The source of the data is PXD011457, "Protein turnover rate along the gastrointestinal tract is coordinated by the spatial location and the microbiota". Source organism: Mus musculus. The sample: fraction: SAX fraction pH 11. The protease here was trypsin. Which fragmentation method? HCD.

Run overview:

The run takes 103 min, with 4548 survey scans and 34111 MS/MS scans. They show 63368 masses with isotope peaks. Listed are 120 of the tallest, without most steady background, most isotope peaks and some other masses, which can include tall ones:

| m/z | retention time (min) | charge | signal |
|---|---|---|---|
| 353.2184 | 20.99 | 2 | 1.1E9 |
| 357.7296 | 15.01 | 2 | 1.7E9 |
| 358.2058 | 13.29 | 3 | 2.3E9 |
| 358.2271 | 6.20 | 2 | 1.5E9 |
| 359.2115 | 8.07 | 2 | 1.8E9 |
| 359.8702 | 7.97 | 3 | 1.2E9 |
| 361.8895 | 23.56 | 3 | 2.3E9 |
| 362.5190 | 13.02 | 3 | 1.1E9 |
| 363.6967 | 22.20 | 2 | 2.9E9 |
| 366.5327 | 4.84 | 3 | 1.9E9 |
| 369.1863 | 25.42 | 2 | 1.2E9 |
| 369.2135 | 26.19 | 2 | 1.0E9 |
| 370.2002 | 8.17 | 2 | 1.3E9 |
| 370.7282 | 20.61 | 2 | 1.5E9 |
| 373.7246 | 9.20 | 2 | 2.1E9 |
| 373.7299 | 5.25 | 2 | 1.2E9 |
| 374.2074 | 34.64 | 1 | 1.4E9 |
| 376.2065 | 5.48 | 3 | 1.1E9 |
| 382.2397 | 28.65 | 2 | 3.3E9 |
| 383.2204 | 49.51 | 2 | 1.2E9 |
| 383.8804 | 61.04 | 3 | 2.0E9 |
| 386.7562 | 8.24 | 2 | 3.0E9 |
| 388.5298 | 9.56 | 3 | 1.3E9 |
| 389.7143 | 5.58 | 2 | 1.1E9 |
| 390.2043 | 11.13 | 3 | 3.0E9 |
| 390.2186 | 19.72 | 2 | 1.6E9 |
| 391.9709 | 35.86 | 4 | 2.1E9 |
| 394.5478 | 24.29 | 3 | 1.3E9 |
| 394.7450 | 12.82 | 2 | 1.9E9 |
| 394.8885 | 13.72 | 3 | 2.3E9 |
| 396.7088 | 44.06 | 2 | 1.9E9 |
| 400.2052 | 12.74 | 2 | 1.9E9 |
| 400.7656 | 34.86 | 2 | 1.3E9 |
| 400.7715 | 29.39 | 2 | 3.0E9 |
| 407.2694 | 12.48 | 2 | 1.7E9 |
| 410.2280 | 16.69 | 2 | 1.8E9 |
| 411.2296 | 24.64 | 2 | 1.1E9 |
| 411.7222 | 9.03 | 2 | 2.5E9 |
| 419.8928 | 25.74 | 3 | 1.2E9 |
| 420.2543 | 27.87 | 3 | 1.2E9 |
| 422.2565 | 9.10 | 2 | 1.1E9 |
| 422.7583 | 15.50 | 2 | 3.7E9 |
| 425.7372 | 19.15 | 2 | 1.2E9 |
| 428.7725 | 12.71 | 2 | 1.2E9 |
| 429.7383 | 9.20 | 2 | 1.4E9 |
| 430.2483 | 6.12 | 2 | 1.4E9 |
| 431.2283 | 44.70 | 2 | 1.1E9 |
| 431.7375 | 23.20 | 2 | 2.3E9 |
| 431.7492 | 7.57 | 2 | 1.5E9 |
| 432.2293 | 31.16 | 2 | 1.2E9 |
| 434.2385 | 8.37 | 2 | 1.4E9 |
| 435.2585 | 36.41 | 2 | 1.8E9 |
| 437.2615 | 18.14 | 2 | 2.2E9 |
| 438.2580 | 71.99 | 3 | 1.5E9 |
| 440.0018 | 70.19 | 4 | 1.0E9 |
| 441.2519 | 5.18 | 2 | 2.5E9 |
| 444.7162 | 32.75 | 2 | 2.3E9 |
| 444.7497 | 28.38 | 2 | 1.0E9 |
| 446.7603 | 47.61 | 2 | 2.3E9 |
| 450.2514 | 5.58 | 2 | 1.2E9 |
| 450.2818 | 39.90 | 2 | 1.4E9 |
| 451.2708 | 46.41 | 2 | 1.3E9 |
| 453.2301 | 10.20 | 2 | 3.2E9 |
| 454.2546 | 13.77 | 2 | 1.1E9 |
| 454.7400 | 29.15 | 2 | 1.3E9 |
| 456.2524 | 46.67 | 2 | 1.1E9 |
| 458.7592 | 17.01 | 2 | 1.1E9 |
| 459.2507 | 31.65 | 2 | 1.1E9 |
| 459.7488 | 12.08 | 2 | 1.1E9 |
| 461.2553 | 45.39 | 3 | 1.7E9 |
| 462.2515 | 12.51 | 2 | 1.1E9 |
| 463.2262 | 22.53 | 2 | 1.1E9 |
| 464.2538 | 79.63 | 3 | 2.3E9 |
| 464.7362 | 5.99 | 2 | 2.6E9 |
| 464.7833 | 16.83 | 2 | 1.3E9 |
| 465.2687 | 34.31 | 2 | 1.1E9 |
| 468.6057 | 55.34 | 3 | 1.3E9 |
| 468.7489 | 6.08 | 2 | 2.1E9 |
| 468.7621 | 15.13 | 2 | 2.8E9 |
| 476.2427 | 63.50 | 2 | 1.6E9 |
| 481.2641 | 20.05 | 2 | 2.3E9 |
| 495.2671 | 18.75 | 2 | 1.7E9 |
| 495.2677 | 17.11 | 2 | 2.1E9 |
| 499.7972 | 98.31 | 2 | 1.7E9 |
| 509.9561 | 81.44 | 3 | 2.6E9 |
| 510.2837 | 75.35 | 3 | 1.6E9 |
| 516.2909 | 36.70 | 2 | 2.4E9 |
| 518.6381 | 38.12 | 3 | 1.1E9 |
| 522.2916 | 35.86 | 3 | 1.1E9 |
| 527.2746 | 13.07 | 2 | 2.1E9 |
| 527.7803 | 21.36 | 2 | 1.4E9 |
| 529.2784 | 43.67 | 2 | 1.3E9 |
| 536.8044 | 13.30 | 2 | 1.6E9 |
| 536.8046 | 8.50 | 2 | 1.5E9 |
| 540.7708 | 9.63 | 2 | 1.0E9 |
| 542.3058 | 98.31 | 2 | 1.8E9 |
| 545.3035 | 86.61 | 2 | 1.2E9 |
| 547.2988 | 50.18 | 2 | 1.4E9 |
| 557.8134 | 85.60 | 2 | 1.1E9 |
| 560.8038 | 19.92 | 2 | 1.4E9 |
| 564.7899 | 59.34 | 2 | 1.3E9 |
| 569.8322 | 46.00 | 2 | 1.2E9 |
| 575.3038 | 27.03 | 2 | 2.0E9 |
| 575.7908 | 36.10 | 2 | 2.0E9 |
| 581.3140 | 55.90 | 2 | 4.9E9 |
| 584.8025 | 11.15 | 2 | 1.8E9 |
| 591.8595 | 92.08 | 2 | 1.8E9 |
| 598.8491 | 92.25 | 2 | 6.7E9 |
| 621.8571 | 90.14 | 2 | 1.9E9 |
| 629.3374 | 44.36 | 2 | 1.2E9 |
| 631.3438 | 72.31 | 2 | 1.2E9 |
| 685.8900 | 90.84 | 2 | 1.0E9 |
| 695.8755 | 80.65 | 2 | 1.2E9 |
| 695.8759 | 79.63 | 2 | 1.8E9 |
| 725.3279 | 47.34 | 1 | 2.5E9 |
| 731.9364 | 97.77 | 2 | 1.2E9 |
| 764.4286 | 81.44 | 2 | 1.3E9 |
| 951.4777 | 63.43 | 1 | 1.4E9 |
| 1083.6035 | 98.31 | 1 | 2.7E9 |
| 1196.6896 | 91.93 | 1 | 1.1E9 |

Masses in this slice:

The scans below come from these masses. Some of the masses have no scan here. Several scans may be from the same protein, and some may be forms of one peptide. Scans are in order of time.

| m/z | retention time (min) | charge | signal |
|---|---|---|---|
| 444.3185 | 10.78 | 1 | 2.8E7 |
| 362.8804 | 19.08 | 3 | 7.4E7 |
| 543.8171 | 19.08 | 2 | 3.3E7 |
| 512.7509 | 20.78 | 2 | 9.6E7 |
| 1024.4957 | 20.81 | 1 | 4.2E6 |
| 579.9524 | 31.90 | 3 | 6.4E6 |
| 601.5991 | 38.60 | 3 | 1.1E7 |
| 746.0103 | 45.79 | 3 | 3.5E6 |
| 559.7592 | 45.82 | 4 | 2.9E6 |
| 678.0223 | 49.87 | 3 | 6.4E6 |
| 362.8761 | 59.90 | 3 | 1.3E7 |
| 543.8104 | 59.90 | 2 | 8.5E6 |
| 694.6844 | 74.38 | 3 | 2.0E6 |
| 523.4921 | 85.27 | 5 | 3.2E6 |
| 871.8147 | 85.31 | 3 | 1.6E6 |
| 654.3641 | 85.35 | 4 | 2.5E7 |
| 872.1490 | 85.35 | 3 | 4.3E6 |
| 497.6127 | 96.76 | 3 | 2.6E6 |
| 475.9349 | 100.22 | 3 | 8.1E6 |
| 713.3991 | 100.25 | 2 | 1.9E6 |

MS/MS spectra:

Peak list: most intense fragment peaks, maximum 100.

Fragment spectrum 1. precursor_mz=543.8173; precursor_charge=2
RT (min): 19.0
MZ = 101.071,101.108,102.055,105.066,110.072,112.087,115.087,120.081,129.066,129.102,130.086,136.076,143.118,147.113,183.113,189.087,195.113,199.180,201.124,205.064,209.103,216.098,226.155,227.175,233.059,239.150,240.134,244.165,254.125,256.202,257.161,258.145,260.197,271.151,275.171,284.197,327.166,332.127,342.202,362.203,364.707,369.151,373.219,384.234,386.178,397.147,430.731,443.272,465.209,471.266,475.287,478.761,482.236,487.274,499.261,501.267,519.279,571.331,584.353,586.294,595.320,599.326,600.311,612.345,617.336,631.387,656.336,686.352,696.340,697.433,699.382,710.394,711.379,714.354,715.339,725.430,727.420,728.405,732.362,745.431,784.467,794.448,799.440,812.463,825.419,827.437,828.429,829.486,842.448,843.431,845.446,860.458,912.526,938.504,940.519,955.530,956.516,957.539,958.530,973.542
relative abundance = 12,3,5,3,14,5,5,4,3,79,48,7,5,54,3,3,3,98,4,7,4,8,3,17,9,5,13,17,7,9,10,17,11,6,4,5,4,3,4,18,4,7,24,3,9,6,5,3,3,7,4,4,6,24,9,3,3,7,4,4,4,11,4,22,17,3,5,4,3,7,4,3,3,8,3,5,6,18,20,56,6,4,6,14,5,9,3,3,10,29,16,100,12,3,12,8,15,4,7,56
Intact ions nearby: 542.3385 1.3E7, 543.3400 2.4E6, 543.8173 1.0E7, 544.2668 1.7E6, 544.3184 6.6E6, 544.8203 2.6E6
Peptide matches:
1. ILDNRISQK (confident)
Marked peaks:
mz,ion
860.458,y7
199.180,a2
129.102,y1-H2O
745.431,y6
973.542,y8
147.113,y1
130.086,y1-NH3
843.431,y7-NH3
487.274,y8(2+)
373.219,y6(2+)
612.345,b5
728.405,y6-NH3
362.203,y3
227.175,b2
258.145,y2-NH3
956.516,y8-NH3
812.463,b7
912.526,a8
940.519,b8
101.071,immonium Q
842.448,y7-H2O
257.161,y2-H2O
499.261,int. LDNR
386.178,int. DNR
955.530,y8-H2O
216.098,int. SQ
697.433,a6
471.266,int. NRIS
784.467,a7
727.420,y6-H2O
271.151,int. NR
430.731,y7(2+)
725.430,b6
112.087,immonium R-NH3
584.353,a5
794.448,b7-H2O
275.171,y2
475.287,y4
595.320,b5-NH3
364.707,y6-NH3(2+)
478.761,y8-NH3(2+)
342.202,b3
201.124,int. IS
631.387,y5
101.108,immonium K
183.113,int. IS-H2O
384.234,int. NRI

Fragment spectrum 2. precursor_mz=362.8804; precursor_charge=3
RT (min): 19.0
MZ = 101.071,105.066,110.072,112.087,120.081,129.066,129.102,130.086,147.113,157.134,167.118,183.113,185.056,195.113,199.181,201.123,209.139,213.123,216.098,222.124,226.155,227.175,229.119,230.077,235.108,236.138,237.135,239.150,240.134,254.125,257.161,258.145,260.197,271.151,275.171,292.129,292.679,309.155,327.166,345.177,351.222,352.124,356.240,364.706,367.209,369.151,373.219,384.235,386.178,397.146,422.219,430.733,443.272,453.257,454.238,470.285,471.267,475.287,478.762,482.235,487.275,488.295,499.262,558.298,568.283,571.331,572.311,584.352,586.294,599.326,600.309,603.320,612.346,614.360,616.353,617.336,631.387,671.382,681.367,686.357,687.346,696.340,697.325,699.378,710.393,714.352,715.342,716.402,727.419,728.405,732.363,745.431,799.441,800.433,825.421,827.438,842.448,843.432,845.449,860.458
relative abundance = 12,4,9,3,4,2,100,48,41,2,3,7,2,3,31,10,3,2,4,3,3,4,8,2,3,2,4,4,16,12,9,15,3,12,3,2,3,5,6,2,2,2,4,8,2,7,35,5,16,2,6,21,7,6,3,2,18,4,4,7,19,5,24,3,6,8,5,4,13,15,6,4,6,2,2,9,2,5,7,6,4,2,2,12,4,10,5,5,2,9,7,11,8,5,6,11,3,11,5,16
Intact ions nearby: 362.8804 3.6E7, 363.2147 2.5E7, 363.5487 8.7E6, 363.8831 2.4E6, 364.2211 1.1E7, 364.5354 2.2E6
The same neutral mass as scan 1, in a different charge state and at about the same time. The peaks in common include that scan's y2, y4, y5, y6, y6(2+), y7, y7(2+) and y8(2+).
Peptide matches:
1. ILDNRISQK (confident)
Marked peaks:
mz,ion
129.102,y1-H2O
130.086,y1-NH3
147.113,y1
373.219,y6(2+)
199.181,a2
499.262,int. LDNR
430.733,y7(2+)
487.275,y8(2+)
471.267,int. NRIS
386.178,int. DNR
860.458,y7
258.145,y2-NH3
101.071,immonium Q
843.432,y7-NH3
745.431,y6
728.405,y6-NH3
257.161,y2-H2O
364.706,y6-NH3(2+)
612.346,b5
422.219,y7-NH3(2+)
384.235,int. NRI
227.175,b2
584.352,a5
478.762,y8-NH3(2+)
475.287,y4
112.087,immonium R-NH3
275.171,y2
842.448,y7-H2O
631.387,y5
614.360,y5-NH3
727.419,y6-H2O
345.177,y3-NH3

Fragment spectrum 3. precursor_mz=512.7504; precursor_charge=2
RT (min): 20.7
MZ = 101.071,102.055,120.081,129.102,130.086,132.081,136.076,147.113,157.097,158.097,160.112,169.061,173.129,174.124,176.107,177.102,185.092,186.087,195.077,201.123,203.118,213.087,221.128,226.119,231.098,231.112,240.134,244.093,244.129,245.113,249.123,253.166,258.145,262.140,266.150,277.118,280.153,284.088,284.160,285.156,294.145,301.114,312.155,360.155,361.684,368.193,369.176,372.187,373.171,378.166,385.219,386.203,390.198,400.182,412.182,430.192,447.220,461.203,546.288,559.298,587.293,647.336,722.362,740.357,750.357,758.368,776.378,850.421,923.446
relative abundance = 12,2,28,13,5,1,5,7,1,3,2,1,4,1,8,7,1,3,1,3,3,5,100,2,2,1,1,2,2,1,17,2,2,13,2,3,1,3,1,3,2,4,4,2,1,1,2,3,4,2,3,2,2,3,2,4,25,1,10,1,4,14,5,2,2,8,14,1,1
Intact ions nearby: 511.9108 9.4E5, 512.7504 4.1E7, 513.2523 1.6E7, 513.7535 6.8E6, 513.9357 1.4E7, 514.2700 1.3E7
Peptide matches:
1. TFETVGQDK (confident)
Marked peaks:
mz,ion
221.128,a2
120.081,immonium F
447.220,y4
249.123,b2
776.378,y7
647.336,y6
262.140,y2
129.102,y1-H2O
101.071,immonium Q
546.288,y5
758.368,y7-H2O
147.113,y1
130.086,y1-NH3
213.087,int. ET-H2O
301.114,int. GQD
373.171,y3-NH3
173.129,int. TV-CO
430.192,y4-NH3
277.118,int. FE
372.187,y3-H2O
186.087,int. GQ
201.123,int. TV
285.156,int. VGQ
400.182,int. VGQD
244.129,y2-H2O
390.198,y3
360.155,b3-H2O
231.098,int. ET
258.145,int. TVG
102.055,immonium E
244.093,int. QD
378.166,b3
386.203,int. TVGQ
157.097,int. VG
240.134,int. TVG-H2O
231.112,b2-H2O
923.446,y8
461.203,b4-H2O
245.113,y2-NH3

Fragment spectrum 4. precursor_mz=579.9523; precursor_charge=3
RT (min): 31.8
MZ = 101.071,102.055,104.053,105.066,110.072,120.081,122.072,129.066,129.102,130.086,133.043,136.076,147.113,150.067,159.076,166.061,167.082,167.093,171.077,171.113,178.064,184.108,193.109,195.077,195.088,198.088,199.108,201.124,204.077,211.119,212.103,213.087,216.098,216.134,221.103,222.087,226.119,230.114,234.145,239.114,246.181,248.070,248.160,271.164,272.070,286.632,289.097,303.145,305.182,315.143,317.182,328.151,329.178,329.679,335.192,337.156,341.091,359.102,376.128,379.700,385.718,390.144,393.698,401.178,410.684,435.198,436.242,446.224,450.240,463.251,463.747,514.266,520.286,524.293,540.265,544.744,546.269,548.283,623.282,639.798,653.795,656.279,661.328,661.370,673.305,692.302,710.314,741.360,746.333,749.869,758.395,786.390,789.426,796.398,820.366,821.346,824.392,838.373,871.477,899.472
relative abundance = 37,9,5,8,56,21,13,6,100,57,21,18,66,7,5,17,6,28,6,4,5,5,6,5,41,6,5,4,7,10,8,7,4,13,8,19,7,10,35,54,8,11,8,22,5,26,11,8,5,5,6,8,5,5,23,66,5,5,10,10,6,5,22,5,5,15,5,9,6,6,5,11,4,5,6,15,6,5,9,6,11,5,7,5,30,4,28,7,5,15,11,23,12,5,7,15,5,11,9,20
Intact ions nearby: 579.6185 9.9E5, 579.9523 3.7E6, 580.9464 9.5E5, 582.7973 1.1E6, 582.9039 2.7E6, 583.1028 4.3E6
Peptide matches:
1. THYRDILQSC[Carbamidomethyl]QTSK via the M+1 peak (confident)
Marked peaks:
mz,ion
129.102,y1-H2O
337.156,b5(2+)
147.113,y1
130.086,y1-NH3
110.072,immonium H
239.114,b2
101.071,immonium Q
234.145,y2
673.305,b5
710.314,y6
786.390,b6
335.192,y3
393.698,b6(2+)
133.043,immonium C(cam)
899.472,b7
136.076,immonium Y
749.869,y12(2+)
821.346,y7-NH3
435.198,int. YRD
216.134,y2-H2O
838.373,y7
758.395,a6
248.070,int. SC[Carbamidomethyl]
289.097,int. C[Carbamidomethyl]Q
514.266,b8(2+)
211.119,a2
230.114,int. QT
376.128,int. QSC[Carbamidomethyl]
623.282,y5
871.477,a7
446.224,y4-NH3
221.103,b2-H2O
328.151,b5-H2O(2+)
212.103,int. QT-H2O
820.366,y7-H2O
741.360,y12-NH3(2+)
198.088,int. QS-H2O
463.251,y4
540.265,b4-H2O
450.240,b7(2+)
317.182,y3-H2O
410.684,y7-H2O(2+)
390.144,int. C[Carbamidomethyl]QT
656.279,b5-NH3
548.283,int. YRDI
216.098,int. QS
692.302,y6-H2O

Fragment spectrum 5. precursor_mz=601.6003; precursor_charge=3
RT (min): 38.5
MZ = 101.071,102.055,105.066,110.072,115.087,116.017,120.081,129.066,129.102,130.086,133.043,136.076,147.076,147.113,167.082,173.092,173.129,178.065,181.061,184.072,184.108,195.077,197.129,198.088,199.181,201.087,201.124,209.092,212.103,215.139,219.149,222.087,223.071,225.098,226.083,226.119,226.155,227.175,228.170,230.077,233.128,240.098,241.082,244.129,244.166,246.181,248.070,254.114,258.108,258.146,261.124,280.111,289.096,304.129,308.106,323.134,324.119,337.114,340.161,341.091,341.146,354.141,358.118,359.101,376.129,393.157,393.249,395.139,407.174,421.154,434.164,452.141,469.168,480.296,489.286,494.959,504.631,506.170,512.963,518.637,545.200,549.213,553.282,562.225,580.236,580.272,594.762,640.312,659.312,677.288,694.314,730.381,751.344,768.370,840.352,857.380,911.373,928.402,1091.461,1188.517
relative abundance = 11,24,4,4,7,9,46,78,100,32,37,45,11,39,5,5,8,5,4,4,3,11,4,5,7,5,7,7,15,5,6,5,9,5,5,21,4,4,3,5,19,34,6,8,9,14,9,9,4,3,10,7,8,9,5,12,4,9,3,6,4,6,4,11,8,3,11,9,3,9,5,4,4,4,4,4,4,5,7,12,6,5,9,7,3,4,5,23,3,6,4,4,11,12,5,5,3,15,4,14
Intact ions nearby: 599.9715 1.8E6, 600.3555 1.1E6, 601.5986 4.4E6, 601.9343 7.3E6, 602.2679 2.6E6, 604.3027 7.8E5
Peptide matches:
1. EQNDKPYC[Carbamidomethyl]QSC[Carbamidomethyl]FVK (confident)
Marked peaks:
mz,ion
129.102,y1-H2O
120.081,immonium F
136.076,immonium Y
147.113,y1
133.043,immonium C(cam)
240.098,b2-H2O
130.086,y1-NH3
102.055,a1
640.312,y5
928.402,y7
246.181,y2
1188.517,y9
768.370,y6
393.249,y3
751.344,y6-NH3
101.071,immonium Q
421.154,int. PYC[Carbamidomethyl]
395.139,int. SC[Carbamidomethyl]F
553.282,y4
376.129,int. C[Carbamidomethyl]QS
354.141,b3-H2O
241.082,b2-NH3
594.762,y9(2+)
857.380,b7-H2O
549.213,int. PYC[Carbamidomethyl]Q
258.108,b2
1091.461,y8
469.168,b4-H2O
694.314,b6-H2O
197.129,y3(2+)
358.118,int. C[Carbamidomethyl]QS-H2O
407.174,int. C[Carbamidomethyl]FV
911.373,y7-NH3
228.170,y2-H2O

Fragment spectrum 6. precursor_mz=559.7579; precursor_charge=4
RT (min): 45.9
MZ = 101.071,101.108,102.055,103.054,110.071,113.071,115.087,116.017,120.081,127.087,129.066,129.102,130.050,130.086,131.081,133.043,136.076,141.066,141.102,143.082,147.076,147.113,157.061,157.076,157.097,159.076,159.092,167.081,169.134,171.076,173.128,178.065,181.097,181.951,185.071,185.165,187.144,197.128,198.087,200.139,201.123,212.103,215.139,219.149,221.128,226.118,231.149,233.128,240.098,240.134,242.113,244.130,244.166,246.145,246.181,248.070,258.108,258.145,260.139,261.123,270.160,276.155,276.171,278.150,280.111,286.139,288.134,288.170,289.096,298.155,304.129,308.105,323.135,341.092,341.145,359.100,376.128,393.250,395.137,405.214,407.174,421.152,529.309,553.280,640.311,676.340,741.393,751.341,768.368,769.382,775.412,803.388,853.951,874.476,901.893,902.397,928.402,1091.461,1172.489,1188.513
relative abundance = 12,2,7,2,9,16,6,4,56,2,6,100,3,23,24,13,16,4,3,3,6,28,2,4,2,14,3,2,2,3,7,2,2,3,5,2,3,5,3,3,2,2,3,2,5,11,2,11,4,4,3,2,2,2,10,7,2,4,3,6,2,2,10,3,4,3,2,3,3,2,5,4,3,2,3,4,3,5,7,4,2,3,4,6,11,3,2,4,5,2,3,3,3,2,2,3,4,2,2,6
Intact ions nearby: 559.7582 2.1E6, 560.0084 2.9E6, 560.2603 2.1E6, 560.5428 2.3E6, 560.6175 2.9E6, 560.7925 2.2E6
Relative to scan 5, the neutral mass is about 433.22 Da heavier. Recurring here: that scan's y3, y3(2+), y4, y5, y6, y7, y8 and y9.
Peptide matches:
1. GTFKEQNDKPYC[Carbamidomethyl]QSC[Carbamidomethyl]FVK (confident)
Marked peaks:
mz,ion
129.102,y1-H2O
120.081,immonium F
147.113,y1
131.081,a2
130.086,y1-NH3
136.076,immonium Y
159.076,b2
133.043,immonium C(cam)
101.071,immonium Q
640.311,y5
246.181,y2
102.055,immonium E
395.137,int. SC[Carbamidomethyl]F
1188.513,y9
553.280,y4
197.128,y3(2+)
768.368,y6
393.250,y3
405.214,int. FKE
751.341,y6-NH3
928.402,y7
141.066,b2-H2O
421.152,int. PYC[Carbamidomethyl]
278.150,a3
902.397,b8-H2O
376.128,int. C[Carbamidomethyl]QS
1091.461,y8
901.893,y14(2+)
288.134,b3-H2O
101.108,immonium K
407.174,int. C[Carbamidomethyl]FV

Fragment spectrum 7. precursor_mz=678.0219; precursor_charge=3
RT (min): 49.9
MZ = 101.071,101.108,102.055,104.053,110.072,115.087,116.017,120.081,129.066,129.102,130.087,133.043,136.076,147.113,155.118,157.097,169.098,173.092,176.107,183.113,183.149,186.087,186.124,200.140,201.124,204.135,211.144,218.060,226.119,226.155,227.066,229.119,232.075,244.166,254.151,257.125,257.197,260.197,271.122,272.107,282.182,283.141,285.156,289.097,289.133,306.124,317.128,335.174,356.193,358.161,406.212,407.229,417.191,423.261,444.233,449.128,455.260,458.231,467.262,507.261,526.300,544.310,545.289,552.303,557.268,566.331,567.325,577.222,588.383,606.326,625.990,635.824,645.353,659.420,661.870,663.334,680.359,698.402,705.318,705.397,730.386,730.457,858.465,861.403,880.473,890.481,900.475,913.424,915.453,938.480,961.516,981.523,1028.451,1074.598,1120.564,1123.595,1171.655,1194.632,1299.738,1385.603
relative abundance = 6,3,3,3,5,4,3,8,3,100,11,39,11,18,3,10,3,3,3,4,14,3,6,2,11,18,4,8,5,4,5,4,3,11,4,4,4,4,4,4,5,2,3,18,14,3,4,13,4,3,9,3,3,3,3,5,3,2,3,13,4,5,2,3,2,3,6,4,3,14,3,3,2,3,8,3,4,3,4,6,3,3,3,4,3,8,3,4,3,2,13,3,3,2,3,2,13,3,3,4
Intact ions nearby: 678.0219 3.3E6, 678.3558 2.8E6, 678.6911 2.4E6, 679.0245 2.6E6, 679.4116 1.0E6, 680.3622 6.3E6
Peptide matches:
1. GVC[Carbamidomethyl]GAC[Carbamidomethyl]KKPIAGQVVTAMGK (confident)
Marked peaks:
mz,ion
129.102,a2
133.043,immonium C(cam)
289.097,int. C[Carbamidomethyl]GA
204.135,y2
147.113,y1
183.149,int. PI-CO
606.326,y6
289.133,a3
507.261,y5
1171.655,y12
335.174,y3
961.516,y10
201.124,int. VT
130.087,y1-NH3
157.097,b2
406.212,y4
890.481,y9
218.060,int. C[Carbamidomethyl]G
186.124,y2-H2O
705.397,y7
101.071,immonium Q
449.128,int. C[Carbamidomethyl]GAC[Carbamidomethyl]
282.182,int. PIA
211.144,int. PI
861.403,b8
226.155,int. KP
257.125,int. AGQ
183.113,int. VT-H2O
356.193,int. AGQV
317.128,b3
257.197,int. KK
417.191,int. GAC[Carbamidomethyl]K
129.066,int. GA
625.990,y18(3+)
285.156,int. GQV
858.465,y17(2+)
186.087,int. GQ
232.075,int. AC[Carbamidomethyl]
1299.738,y13
566.331,int. PIAGQV
467.262,int. PIAGQ
104.053,immonium M
173.092,int. TA
101.108,immonium K
938.480,y18(2+)
1074.598,y11

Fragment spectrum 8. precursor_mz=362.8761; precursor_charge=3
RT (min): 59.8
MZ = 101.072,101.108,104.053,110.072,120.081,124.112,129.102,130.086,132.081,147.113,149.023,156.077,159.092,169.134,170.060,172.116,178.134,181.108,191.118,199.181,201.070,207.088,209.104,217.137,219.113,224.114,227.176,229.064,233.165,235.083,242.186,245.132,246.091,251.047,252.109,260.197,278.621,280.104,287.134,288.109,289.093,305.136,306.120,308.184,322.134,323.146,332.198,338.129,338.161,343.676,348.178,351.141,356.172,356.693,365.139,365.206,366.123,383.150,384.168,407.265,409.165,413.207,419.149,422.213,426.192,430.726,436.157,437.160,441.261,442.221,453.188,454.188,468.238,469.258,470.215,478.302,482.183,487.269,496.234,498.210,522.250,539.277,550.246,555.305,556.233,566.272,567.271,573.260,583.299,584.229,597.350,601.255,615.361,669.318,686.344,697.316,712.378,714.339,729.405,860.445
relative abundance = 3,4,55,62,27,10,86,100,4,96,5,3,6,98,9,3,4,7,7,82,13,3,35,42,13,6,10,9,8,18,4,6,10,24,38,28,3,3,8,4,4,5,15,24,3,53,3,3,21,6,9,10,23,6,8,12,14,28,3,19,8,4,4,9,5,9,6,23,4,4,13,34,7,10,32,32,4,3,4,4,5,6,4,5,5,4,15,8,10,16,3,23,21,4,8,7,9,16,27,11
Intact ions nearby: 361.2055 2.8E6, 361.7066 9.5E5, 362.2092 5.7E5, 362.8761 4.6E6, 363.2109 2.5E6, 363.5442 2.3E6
Peptide matches:
1. LLMNHAFIK (confident)
Marked peaks:
mz,ion
130.086,y1-NH3
147.113,y1
129.102,y1-H2O
199.181,a2
110.072,immonium H
104.053,immonium M
323.146,int. NHA
454.188,int. MNHA
478.302,y4
470.215,int. NHAF
383.150,int. MNH
260.197,y2
729.405,y6
120.081,immonium F
308.184,y5(2+)
356.172,int. HAF
615.361,y5
407.265,y3
365.206,y6(2+)
860.445,y7
227.176,b2
469.258,int. HAFI
422.213,y7-NH3(2+)
430.726,y7(2+)
712.378,y6-NH3
356.693,y6-NH3(2+)
496.234,int. LMNH
242.186,y2-H2O
101.108,immonium K
487.269,y8(2+)
332.198,int. AFI

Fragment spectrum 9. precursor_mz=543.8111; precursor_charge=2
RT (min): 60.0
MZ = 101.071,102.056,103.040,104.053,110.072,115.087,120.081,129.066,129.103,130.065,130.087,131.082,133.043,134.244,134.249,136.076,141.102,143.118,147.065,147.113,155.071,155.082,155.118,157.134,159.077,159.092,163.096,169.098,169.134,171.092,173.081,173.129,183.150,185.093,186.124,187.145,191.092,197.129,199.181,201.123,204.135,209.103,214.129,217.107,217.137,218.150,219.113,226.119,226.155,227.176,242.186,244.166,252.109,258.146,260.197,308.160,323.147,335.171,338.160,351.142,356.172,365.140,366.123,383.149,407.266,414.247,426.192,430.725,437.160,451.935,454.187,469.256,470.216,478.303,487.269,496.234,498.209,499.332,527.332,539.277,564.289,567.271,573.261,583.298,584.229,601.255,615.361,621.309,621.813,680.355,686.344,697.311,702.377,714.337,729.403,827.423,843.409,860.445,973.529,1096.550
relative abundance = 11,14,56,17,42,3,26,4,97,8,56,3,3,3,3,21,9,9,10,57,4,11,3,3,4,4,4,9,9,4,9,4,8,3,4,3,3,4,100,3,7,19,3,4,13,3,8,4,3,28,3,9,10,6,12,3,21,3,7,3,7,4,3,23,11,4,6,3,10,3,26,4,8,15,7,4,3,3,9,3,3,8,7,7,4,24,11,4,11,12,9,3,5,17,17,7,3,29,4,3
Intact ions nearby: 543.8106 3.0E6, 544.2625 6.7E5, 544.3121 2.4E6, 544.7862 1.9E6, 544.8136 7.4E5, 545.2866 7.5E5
The same neutral mass as scan 8, at another charge and at about the same time. Recurring here: that scan's y2, y3, y4, y5, y6, y7, y7(2+) and y8(2+).
Peptide matches:
1. LLMNHAFIK (confident)
Marked peaks:
mz,ion
199.181,a2
129.103,y1-H2O
147.113,y1
130.087,y1-NH3
110.072,immonium H
860.445,y7
227.176,b2
454.187,int. MNHA
120.081,immonium F
383.149,int. MNH
323.147,int. NHA
729.403,y6
104.053,immonium M
478.303,y4
260.197,y2
680.355,b6
407.266,y3
615.361,y5
470.216,int. NHAF
827.423,b7
487.269,y8(2+)
356.172,int. HAF
973.529,y8
496.234,int. LMNH
469.256,int. HAFI
430.725,y7(2+)
242.186,y2-H2O

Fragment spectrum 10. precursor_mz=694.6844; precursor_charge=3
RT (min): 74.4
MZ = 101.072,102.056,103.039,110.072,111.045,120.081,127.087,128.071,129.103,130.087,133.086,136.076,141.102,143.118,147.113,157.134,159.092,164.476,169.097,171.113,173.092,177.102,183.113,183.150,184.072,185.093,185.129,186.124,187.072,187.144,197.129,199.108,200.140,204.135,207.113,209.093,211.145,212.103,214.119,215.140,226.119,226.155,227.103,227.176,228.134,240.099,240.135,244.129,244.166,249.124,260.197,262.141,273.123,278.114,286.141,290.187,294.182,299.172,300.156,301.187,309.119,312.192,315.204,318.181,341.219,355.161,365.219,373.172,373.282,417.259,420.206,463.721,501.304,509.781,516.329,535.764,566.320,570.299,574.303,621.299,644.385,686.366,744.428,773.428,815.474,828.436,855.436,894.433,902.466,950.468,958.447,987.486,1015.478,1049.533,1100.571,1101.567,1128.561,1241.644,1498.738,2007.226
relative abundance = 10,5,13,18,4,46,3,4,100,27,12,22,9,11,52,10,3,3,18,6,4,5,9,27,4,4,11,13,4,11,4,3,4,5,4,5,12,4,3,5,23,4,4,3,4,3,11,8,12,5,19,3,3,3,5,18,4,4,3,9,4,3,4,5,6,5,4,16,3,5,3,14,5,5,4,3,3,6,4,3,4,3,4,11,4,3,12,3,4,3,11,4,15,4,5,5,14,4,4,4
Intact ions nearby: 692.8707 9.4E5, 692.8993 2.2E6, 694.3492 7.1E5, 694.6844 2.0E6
Peptide matches:
1. DKEPLTAYNFEEQVNRK via the M+1 peak (confident)
Marked peaks:
mz,ion
129.103,y1-H2O
147.113,y1
120.081,immonium F
130.087,y1-NH3
226.119,b2-H2O
136.076,immonium Y
373.172,b3
1015.478,b9-NH3
773.428,y6
101.072,immonium Q
244.129,b2
570.299,y14(3+)
102.056,immonium E
417.259,y3
355.161,b3-H2O
902.466,y7
227.103,b2-NH3
1049.533,y8
294.182,int. PLT-H2O
1498.738,y12
516.329,y4
644.385,y5
312.192,int. PLT

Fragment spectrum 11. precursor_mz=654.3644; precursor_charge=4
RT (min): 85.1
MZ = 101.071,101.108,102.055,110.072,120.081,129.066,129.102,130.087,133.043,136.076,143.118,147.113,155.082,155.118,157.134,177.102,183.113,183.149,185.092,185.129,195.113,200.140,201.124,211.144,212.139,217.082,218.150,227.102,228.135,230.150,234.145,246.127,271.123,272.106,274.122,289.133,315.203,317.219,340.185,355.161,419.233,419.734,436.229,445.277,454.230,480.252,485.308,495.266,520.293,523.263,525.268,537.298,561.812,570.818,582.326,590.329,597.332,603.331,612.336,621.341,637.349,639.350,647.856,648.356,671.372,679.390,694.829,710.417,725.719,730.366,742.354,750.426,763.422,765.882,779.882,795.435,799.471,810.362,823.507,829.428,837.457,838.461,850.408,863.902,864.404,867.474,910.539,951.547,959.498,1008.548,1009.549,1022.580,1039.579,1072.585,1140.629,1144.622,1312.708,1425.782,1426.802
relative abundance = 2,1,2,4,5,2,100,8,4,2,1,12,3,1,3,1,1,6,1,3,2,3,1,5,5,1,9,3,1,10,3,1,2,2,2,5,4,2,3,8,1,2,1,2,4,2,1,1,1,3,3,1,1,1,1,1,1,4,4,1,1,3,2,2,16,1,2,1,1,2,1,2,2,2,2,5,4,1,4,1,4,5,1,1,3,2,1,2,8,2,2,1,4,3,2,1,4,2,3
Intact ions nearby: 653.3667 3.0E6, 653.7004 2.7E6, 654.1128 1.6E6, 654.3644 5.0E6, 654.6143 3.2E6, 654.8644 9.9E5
Peptide matches:
1. TKPLETRLISETTAIC[Carbamidomethyl]KPEQVAK via the M+1 peak (fairly confident)
Marked peaks:
mz,ion
129.102,y1-H2O
671.372,y6
147.113,y1
230.150,b2
218.150,y2
130.087,y1-NH3
959.498,y8
355.161,int. PEQ
212.139,b2-H2O
795.435,y21(3+)
799.471,y7
454.230,int. PEQV
133.043,immonium C(cam)
340.185,int. PLE
200.140,y2-H2O
1072.585,y9
525.268,int. PEQVA
102.055,immonium E
648.356,b17(3+)
101.071,immonium Q
480.252,y8(2+)
317.219,y3
445.277,y4
201.124,y2-NH3
829.428,y15-NH3(2+)
597.332,int. PLETR
101.108,immonium K
710.417,int. PLETRL

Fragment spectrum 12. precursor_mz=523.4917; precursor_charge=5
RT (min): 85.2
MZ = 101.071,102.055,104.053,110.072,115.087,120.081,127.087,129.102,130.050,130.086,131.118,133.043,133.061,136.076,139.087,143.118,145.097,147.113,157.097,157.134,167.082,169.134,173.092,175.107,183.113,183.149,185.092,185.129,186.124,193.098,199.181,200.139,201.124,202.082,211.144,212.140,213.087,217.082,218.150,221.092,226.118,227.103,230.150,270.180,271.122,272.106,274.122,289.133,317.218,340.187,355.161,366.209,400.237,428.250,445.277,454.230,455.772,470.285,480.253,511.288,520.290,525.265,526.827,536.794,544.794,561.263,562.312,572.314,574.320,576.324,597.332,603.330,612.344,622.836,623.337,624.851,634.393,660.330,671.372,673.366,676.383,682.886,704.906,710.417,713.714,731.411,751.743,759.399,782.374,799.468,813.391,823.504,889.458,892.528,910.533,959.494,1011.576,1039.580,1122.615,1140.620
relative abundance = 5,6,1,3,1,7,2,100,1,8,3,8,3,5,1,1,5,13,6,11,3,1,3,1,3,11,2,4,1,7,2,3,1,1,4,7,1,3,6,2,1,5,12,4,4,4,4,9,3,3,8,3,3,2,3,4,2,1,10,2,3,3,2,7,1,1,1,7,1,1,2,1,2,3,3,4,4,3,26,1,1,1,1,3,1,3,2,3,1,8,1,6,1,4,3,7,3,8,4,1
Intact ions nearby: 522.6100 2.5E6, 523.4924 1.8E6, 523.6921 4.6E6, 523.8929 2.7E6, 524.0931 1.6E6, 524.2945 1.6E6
Peptide matches:
1. TKPLETRLISETTAIC[Carbamidomethyl]KPEQVAK (confident)
Marked peaks:
mz,ion
129.102,y1-H2O
671.372,y6
147.113,y1
230.150,b2
480.253,y8(2+)
133.043,immonium C(cam)
130.086,y1-NH3
799.468,y7
355.161,int. PEQ
212.140,b2-H2O
536.794,y9(2+)
572.314,y10(2+)
959.494,y8
102.055,immonium E
218.150,y2
101.071,immonium Q
454.230,int. PEQV
623.337,y11(2+) 13C
710.417,int. PLETRL
200.139,y2-H2O
525.265,int. PEQVA
317.218,y3
445.277,y4
340.187,int. PLE
622.836,y11(2+)
400.237,y7(2+)
526.827,b9(2+)
597.332,int. PLETR
428.250,y4-NH3
676.383,b12-H2O(2+)
574.320,y5
470.285,b8(2+)
201.124,y2-NH3
673.366,y12(2+)

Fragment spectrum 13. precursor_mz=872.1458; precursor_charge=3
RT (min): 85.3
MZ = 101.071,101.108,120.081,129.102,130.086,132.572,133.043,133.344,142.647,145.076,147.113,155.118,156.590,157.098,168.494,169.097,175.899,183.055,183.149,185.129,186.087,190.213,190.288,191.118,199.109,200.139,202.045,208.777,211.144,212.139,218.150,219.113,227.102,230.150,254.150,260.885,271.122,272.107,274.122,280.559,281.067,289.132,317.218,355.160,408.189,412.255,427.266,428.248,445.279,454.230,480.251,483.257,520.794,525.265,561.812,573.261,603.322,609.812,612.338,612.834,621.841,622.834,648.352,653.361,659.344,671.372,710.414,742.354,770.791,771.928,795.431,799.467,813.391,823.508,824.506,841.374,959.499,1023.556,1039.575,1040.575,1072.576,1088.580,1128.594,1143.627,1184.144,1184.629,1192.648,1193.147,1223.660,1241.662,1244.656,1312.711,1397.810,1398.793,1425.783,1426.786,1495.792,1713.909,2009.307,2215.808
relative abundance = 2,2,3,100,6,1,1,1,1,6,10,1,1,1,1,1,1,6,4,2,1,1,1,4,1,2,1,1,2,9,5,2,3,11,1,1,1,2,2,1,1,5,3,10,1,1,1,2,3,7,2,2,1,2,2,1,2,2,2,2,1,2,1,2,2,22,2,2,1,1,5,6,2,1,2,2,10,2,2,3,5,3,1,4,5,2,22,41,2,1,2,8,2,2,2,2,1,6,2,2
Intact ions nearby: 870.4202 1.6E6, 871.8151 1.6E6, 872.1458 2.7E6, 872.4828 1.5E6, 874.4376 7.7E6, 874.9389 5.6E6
Peptide matches:
1. TKPLETRLISETTAIC[Carbamidomethyl]KPEQVAK via the M+1 peak (tentative)
2. TKPLETR[Deamidated]LISETTAIC[Carbamidomethyl]KPEQVAK (doubtful)
Marked peaks (best match):
mz,ion
129.102,y1-H2O
1193.147,y21(2+) 13C
671.372,y6
1192.648,y21(2+)
230.150,b2
959.499,y8
355.160,int. PEQ
147.113,y1
212.139,b2-H2O
454.230,int. PEQV
130.086,y1-NH3
799.467,y7
1072.576,y9
1184.144,y21-NH3(2+)
795.431,y21(3+)
218.150,y2
1143.627,y10
445.279,y4
317.218,y3
101.071,immonium Q
483.257,int. KPEQ
428.248,y4-NH3
525.265,int. PEQVA
622.834,y11(2+)
710.414,int. PLETRL
1244.656,y11
101.108,immonium K
480.251,y8(2+)
200.139,y2-H2O
133.043,immonium C(cam)
427.266,y4-H2O

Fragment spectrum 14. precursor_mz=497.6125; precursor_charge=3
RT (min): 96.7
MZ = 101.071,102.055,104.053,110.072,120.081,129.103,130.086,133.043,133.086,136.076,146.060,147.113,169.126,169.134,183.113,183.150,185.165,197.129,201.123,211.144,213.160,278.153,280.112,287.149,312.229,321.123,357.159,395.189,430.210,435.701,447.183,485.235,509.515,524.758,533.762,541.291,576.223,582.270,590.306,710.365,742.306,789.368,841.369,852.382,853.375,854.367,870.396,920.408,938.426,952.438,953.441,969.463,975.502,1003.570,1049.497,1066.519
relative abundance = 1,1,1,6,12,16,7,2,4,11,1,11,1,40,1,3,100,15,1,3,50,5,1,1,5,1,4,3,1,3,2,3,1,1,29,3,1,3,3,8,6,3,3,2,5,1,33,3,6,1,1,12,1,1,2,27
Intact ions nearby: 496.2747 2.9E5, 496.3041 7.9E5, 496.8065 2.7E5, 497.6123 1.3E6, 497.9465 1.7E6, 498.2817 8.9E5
Peptide matches:
1. VLVIPVC[Carbamidomethyl]FREMK (confident)
Marked peaks:
mz,ion
185.165,a2
213.160,b2
169.134,int. PV-CO
870.396,y6
533.762,y8(2+)
1066.519,y8
129.103,y1-H2O
197.129,int. PV
120.081,immonium F
969.463,y7
147.113,y1
710.365,y5
130.086,y1-NH3
278.153,y2
312.229,b3
853.375,y6-NH3
357.159,int. PVC[Carbamidomethyl]
435.701,y6(2+)
789.368,int. PVC[Carbamidomethyl]FRE
485.235,y7(2+)
211.144,int. IP
183.150,int. IP-CO
590.306,y9(2+)
852.382,y6-H2O
1049.497,y8-NH3
133.043,immonium C(cam)
953.441,y7-NH3 13C
104.053,immonium M
952.438,y7-NH3
102.055,immonium E
524.758,y8-H2O(2+)

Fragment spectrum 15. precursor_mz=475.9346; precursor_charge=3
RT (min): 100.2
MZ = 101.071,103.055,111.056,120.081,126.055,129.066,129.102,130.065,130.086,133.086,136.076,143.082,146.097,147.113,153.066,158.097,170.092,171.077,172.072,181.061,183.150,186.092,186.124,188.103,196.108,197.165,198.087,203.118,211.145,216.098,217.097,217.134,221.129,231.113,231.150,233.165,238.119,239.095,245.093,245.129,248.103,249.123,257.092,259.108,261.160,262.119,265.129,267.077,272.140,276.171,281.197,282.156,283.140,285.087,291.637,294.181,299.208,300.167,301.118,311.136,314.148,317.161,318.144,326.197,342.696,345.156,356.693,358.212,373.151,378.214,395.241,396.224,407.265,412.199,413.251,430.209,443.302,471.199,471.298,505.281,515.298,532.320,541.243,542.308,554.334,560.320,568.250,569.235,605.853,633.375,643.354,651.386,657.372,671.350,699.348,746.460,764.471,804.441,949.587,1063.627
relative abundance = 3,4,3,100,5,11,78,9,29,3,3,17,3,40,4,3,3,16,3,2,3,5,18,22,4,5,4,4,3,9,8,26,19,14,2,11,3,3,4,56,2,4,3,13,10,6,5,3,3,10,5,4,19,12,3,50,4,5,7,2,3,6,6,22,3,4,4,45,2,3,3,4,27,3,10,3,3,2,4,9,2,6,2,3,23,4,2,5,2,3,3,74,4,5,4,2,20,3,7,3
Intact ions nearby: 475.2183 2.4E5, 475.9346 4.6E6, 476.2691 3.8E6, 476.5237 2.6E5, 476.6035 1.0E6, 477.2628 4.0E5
Peptide matches:
1. NTFNGKLPFLFK (confident)
Marked peaks:
mz,ion
120.081,immonium F
129.102,y1-H2O
651.386,y5
245.129,int. PF
294.181,y2
358.212,int. LPF
147.113,y1
130.086,y1-NH3
407.265,y3
217.134,int. PF-CO
554.334,y4
188.103,a2
326.197,y5(2+)
764.471,y6
221.129,int. TF-CO
186.124,int. GK
231.113,int. TF-H2O
233.165,int. FL-CO
413.251,int. NGKL
261.160,int. FL
276.171,y2-H2O
505.281,int. PFLF
216.098,b2
949.587,y8
532.320,y9(2+)
262.119,int. FN
300.167,int. NGK
345.156,b3-H2O
198.087,b2-H2O
471.298,int. LPFL
299.208,int. GKL
249.123,int. TF
1063.627,y9
172.072,int. NG
211.145,int. LP
183.150,int. LP-CO
605.853,y10(2+)

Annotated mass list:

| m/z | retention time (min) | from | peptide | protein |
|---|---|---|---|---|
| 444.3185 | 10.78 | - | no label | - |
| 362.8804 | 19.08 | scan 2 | ILDNRISQK | Mpi |
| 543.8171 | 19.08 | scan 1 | ILDNRISQK | Mpi |
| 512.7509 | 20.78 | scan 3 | TFETVGQDK | Acsf2 |
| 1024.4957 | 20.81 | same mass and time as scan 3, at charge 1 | TFETVGQDK | Acsf2 |
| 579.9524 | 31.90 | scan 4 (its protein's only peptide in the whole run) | THYRDILQSC[Carbamidomethyl]QTSK via the M+1 peak | Minpp1 (rests on one peptide) |
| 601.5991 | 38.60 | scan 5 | EQNDKPYC[Carbamidomethyl]QSC[Carbamidomethyl]FVK | Pxn |
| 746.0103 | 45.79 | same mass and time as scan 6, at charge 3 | GTFKEQNDKPYC[Carbamidomethyl]QSC[Carbamidomethyl]FVK | Pxn |
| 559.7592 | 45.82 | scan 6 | GTFKEQNDKPYC[Carbamidomethyl]QSC[Carbamidomethyl]FVK | Pxn |
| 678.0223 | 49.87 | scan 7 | GVC[Carbamidomethyl]GAC[Carbamidomethyl]KKPIAGQVVTAMGK | Pxn |
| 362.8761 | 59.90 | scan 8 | LLMNHAFIK | Map2k2 |
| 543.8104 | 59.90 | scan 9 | LLMNHAFIK | Map2k2 |
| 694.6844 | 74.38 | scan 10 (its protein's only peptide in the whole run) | DKEPLTAYNFEEQVNRK via the M+1 peak | Minpp1 (rests on one peptide) |
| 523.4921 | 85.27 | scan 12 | TKPLETRLISETTAIC[Carbamidomethyl]KPEQVAK | Kdsr |
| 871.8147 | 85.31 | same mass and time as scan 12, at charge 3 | TKPLETRLISETTAIC[Carbamidomethyl]KPEQVAK | Kdsr |
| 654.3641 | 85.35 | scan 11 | TKPLETRLISETTAIC[Carbamidomethyl]KPEQVAK via the M+1 peak | Kdsr |
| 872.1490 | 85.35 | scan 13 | TKPLETRLISETTAIC[Carbamidomethyl]KPEQVAK via the M+1 peak (uncertain) | Kdsr, if the peptide is right |
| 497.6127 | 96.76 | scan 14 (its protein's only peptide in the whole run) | VLVIPVC[Carbamidomethyl]FREMK | Lrch1 (rests on one peptide) |
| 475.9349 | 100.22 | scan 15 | NTFNGKLPFLFK | Mpi |
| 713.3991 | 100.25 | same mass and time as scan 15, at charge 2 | NTFNGKLPFLFK | Mpi |

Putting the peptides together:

- Scans 1, 2 and 15: 2 peptides of Mannose-6-phosphate isomerase (Mpi, Q924M7). These scans cover residues 61-69 and 88-99 of its 423 residues.
- Scans 4 and 10: 2 peptides of Multiple inositol polyphosphate phosphatase 1 (Minpp1, Q9Z2L6). These scans cover residues 380-396 and 454-467 of its 481 residues.
- Scans 5, 6 and 7: 3 peptides of Paxillin (Pxn, Q8VI36). These scans cover residues 356-375 and 571-588 of its 591 residues.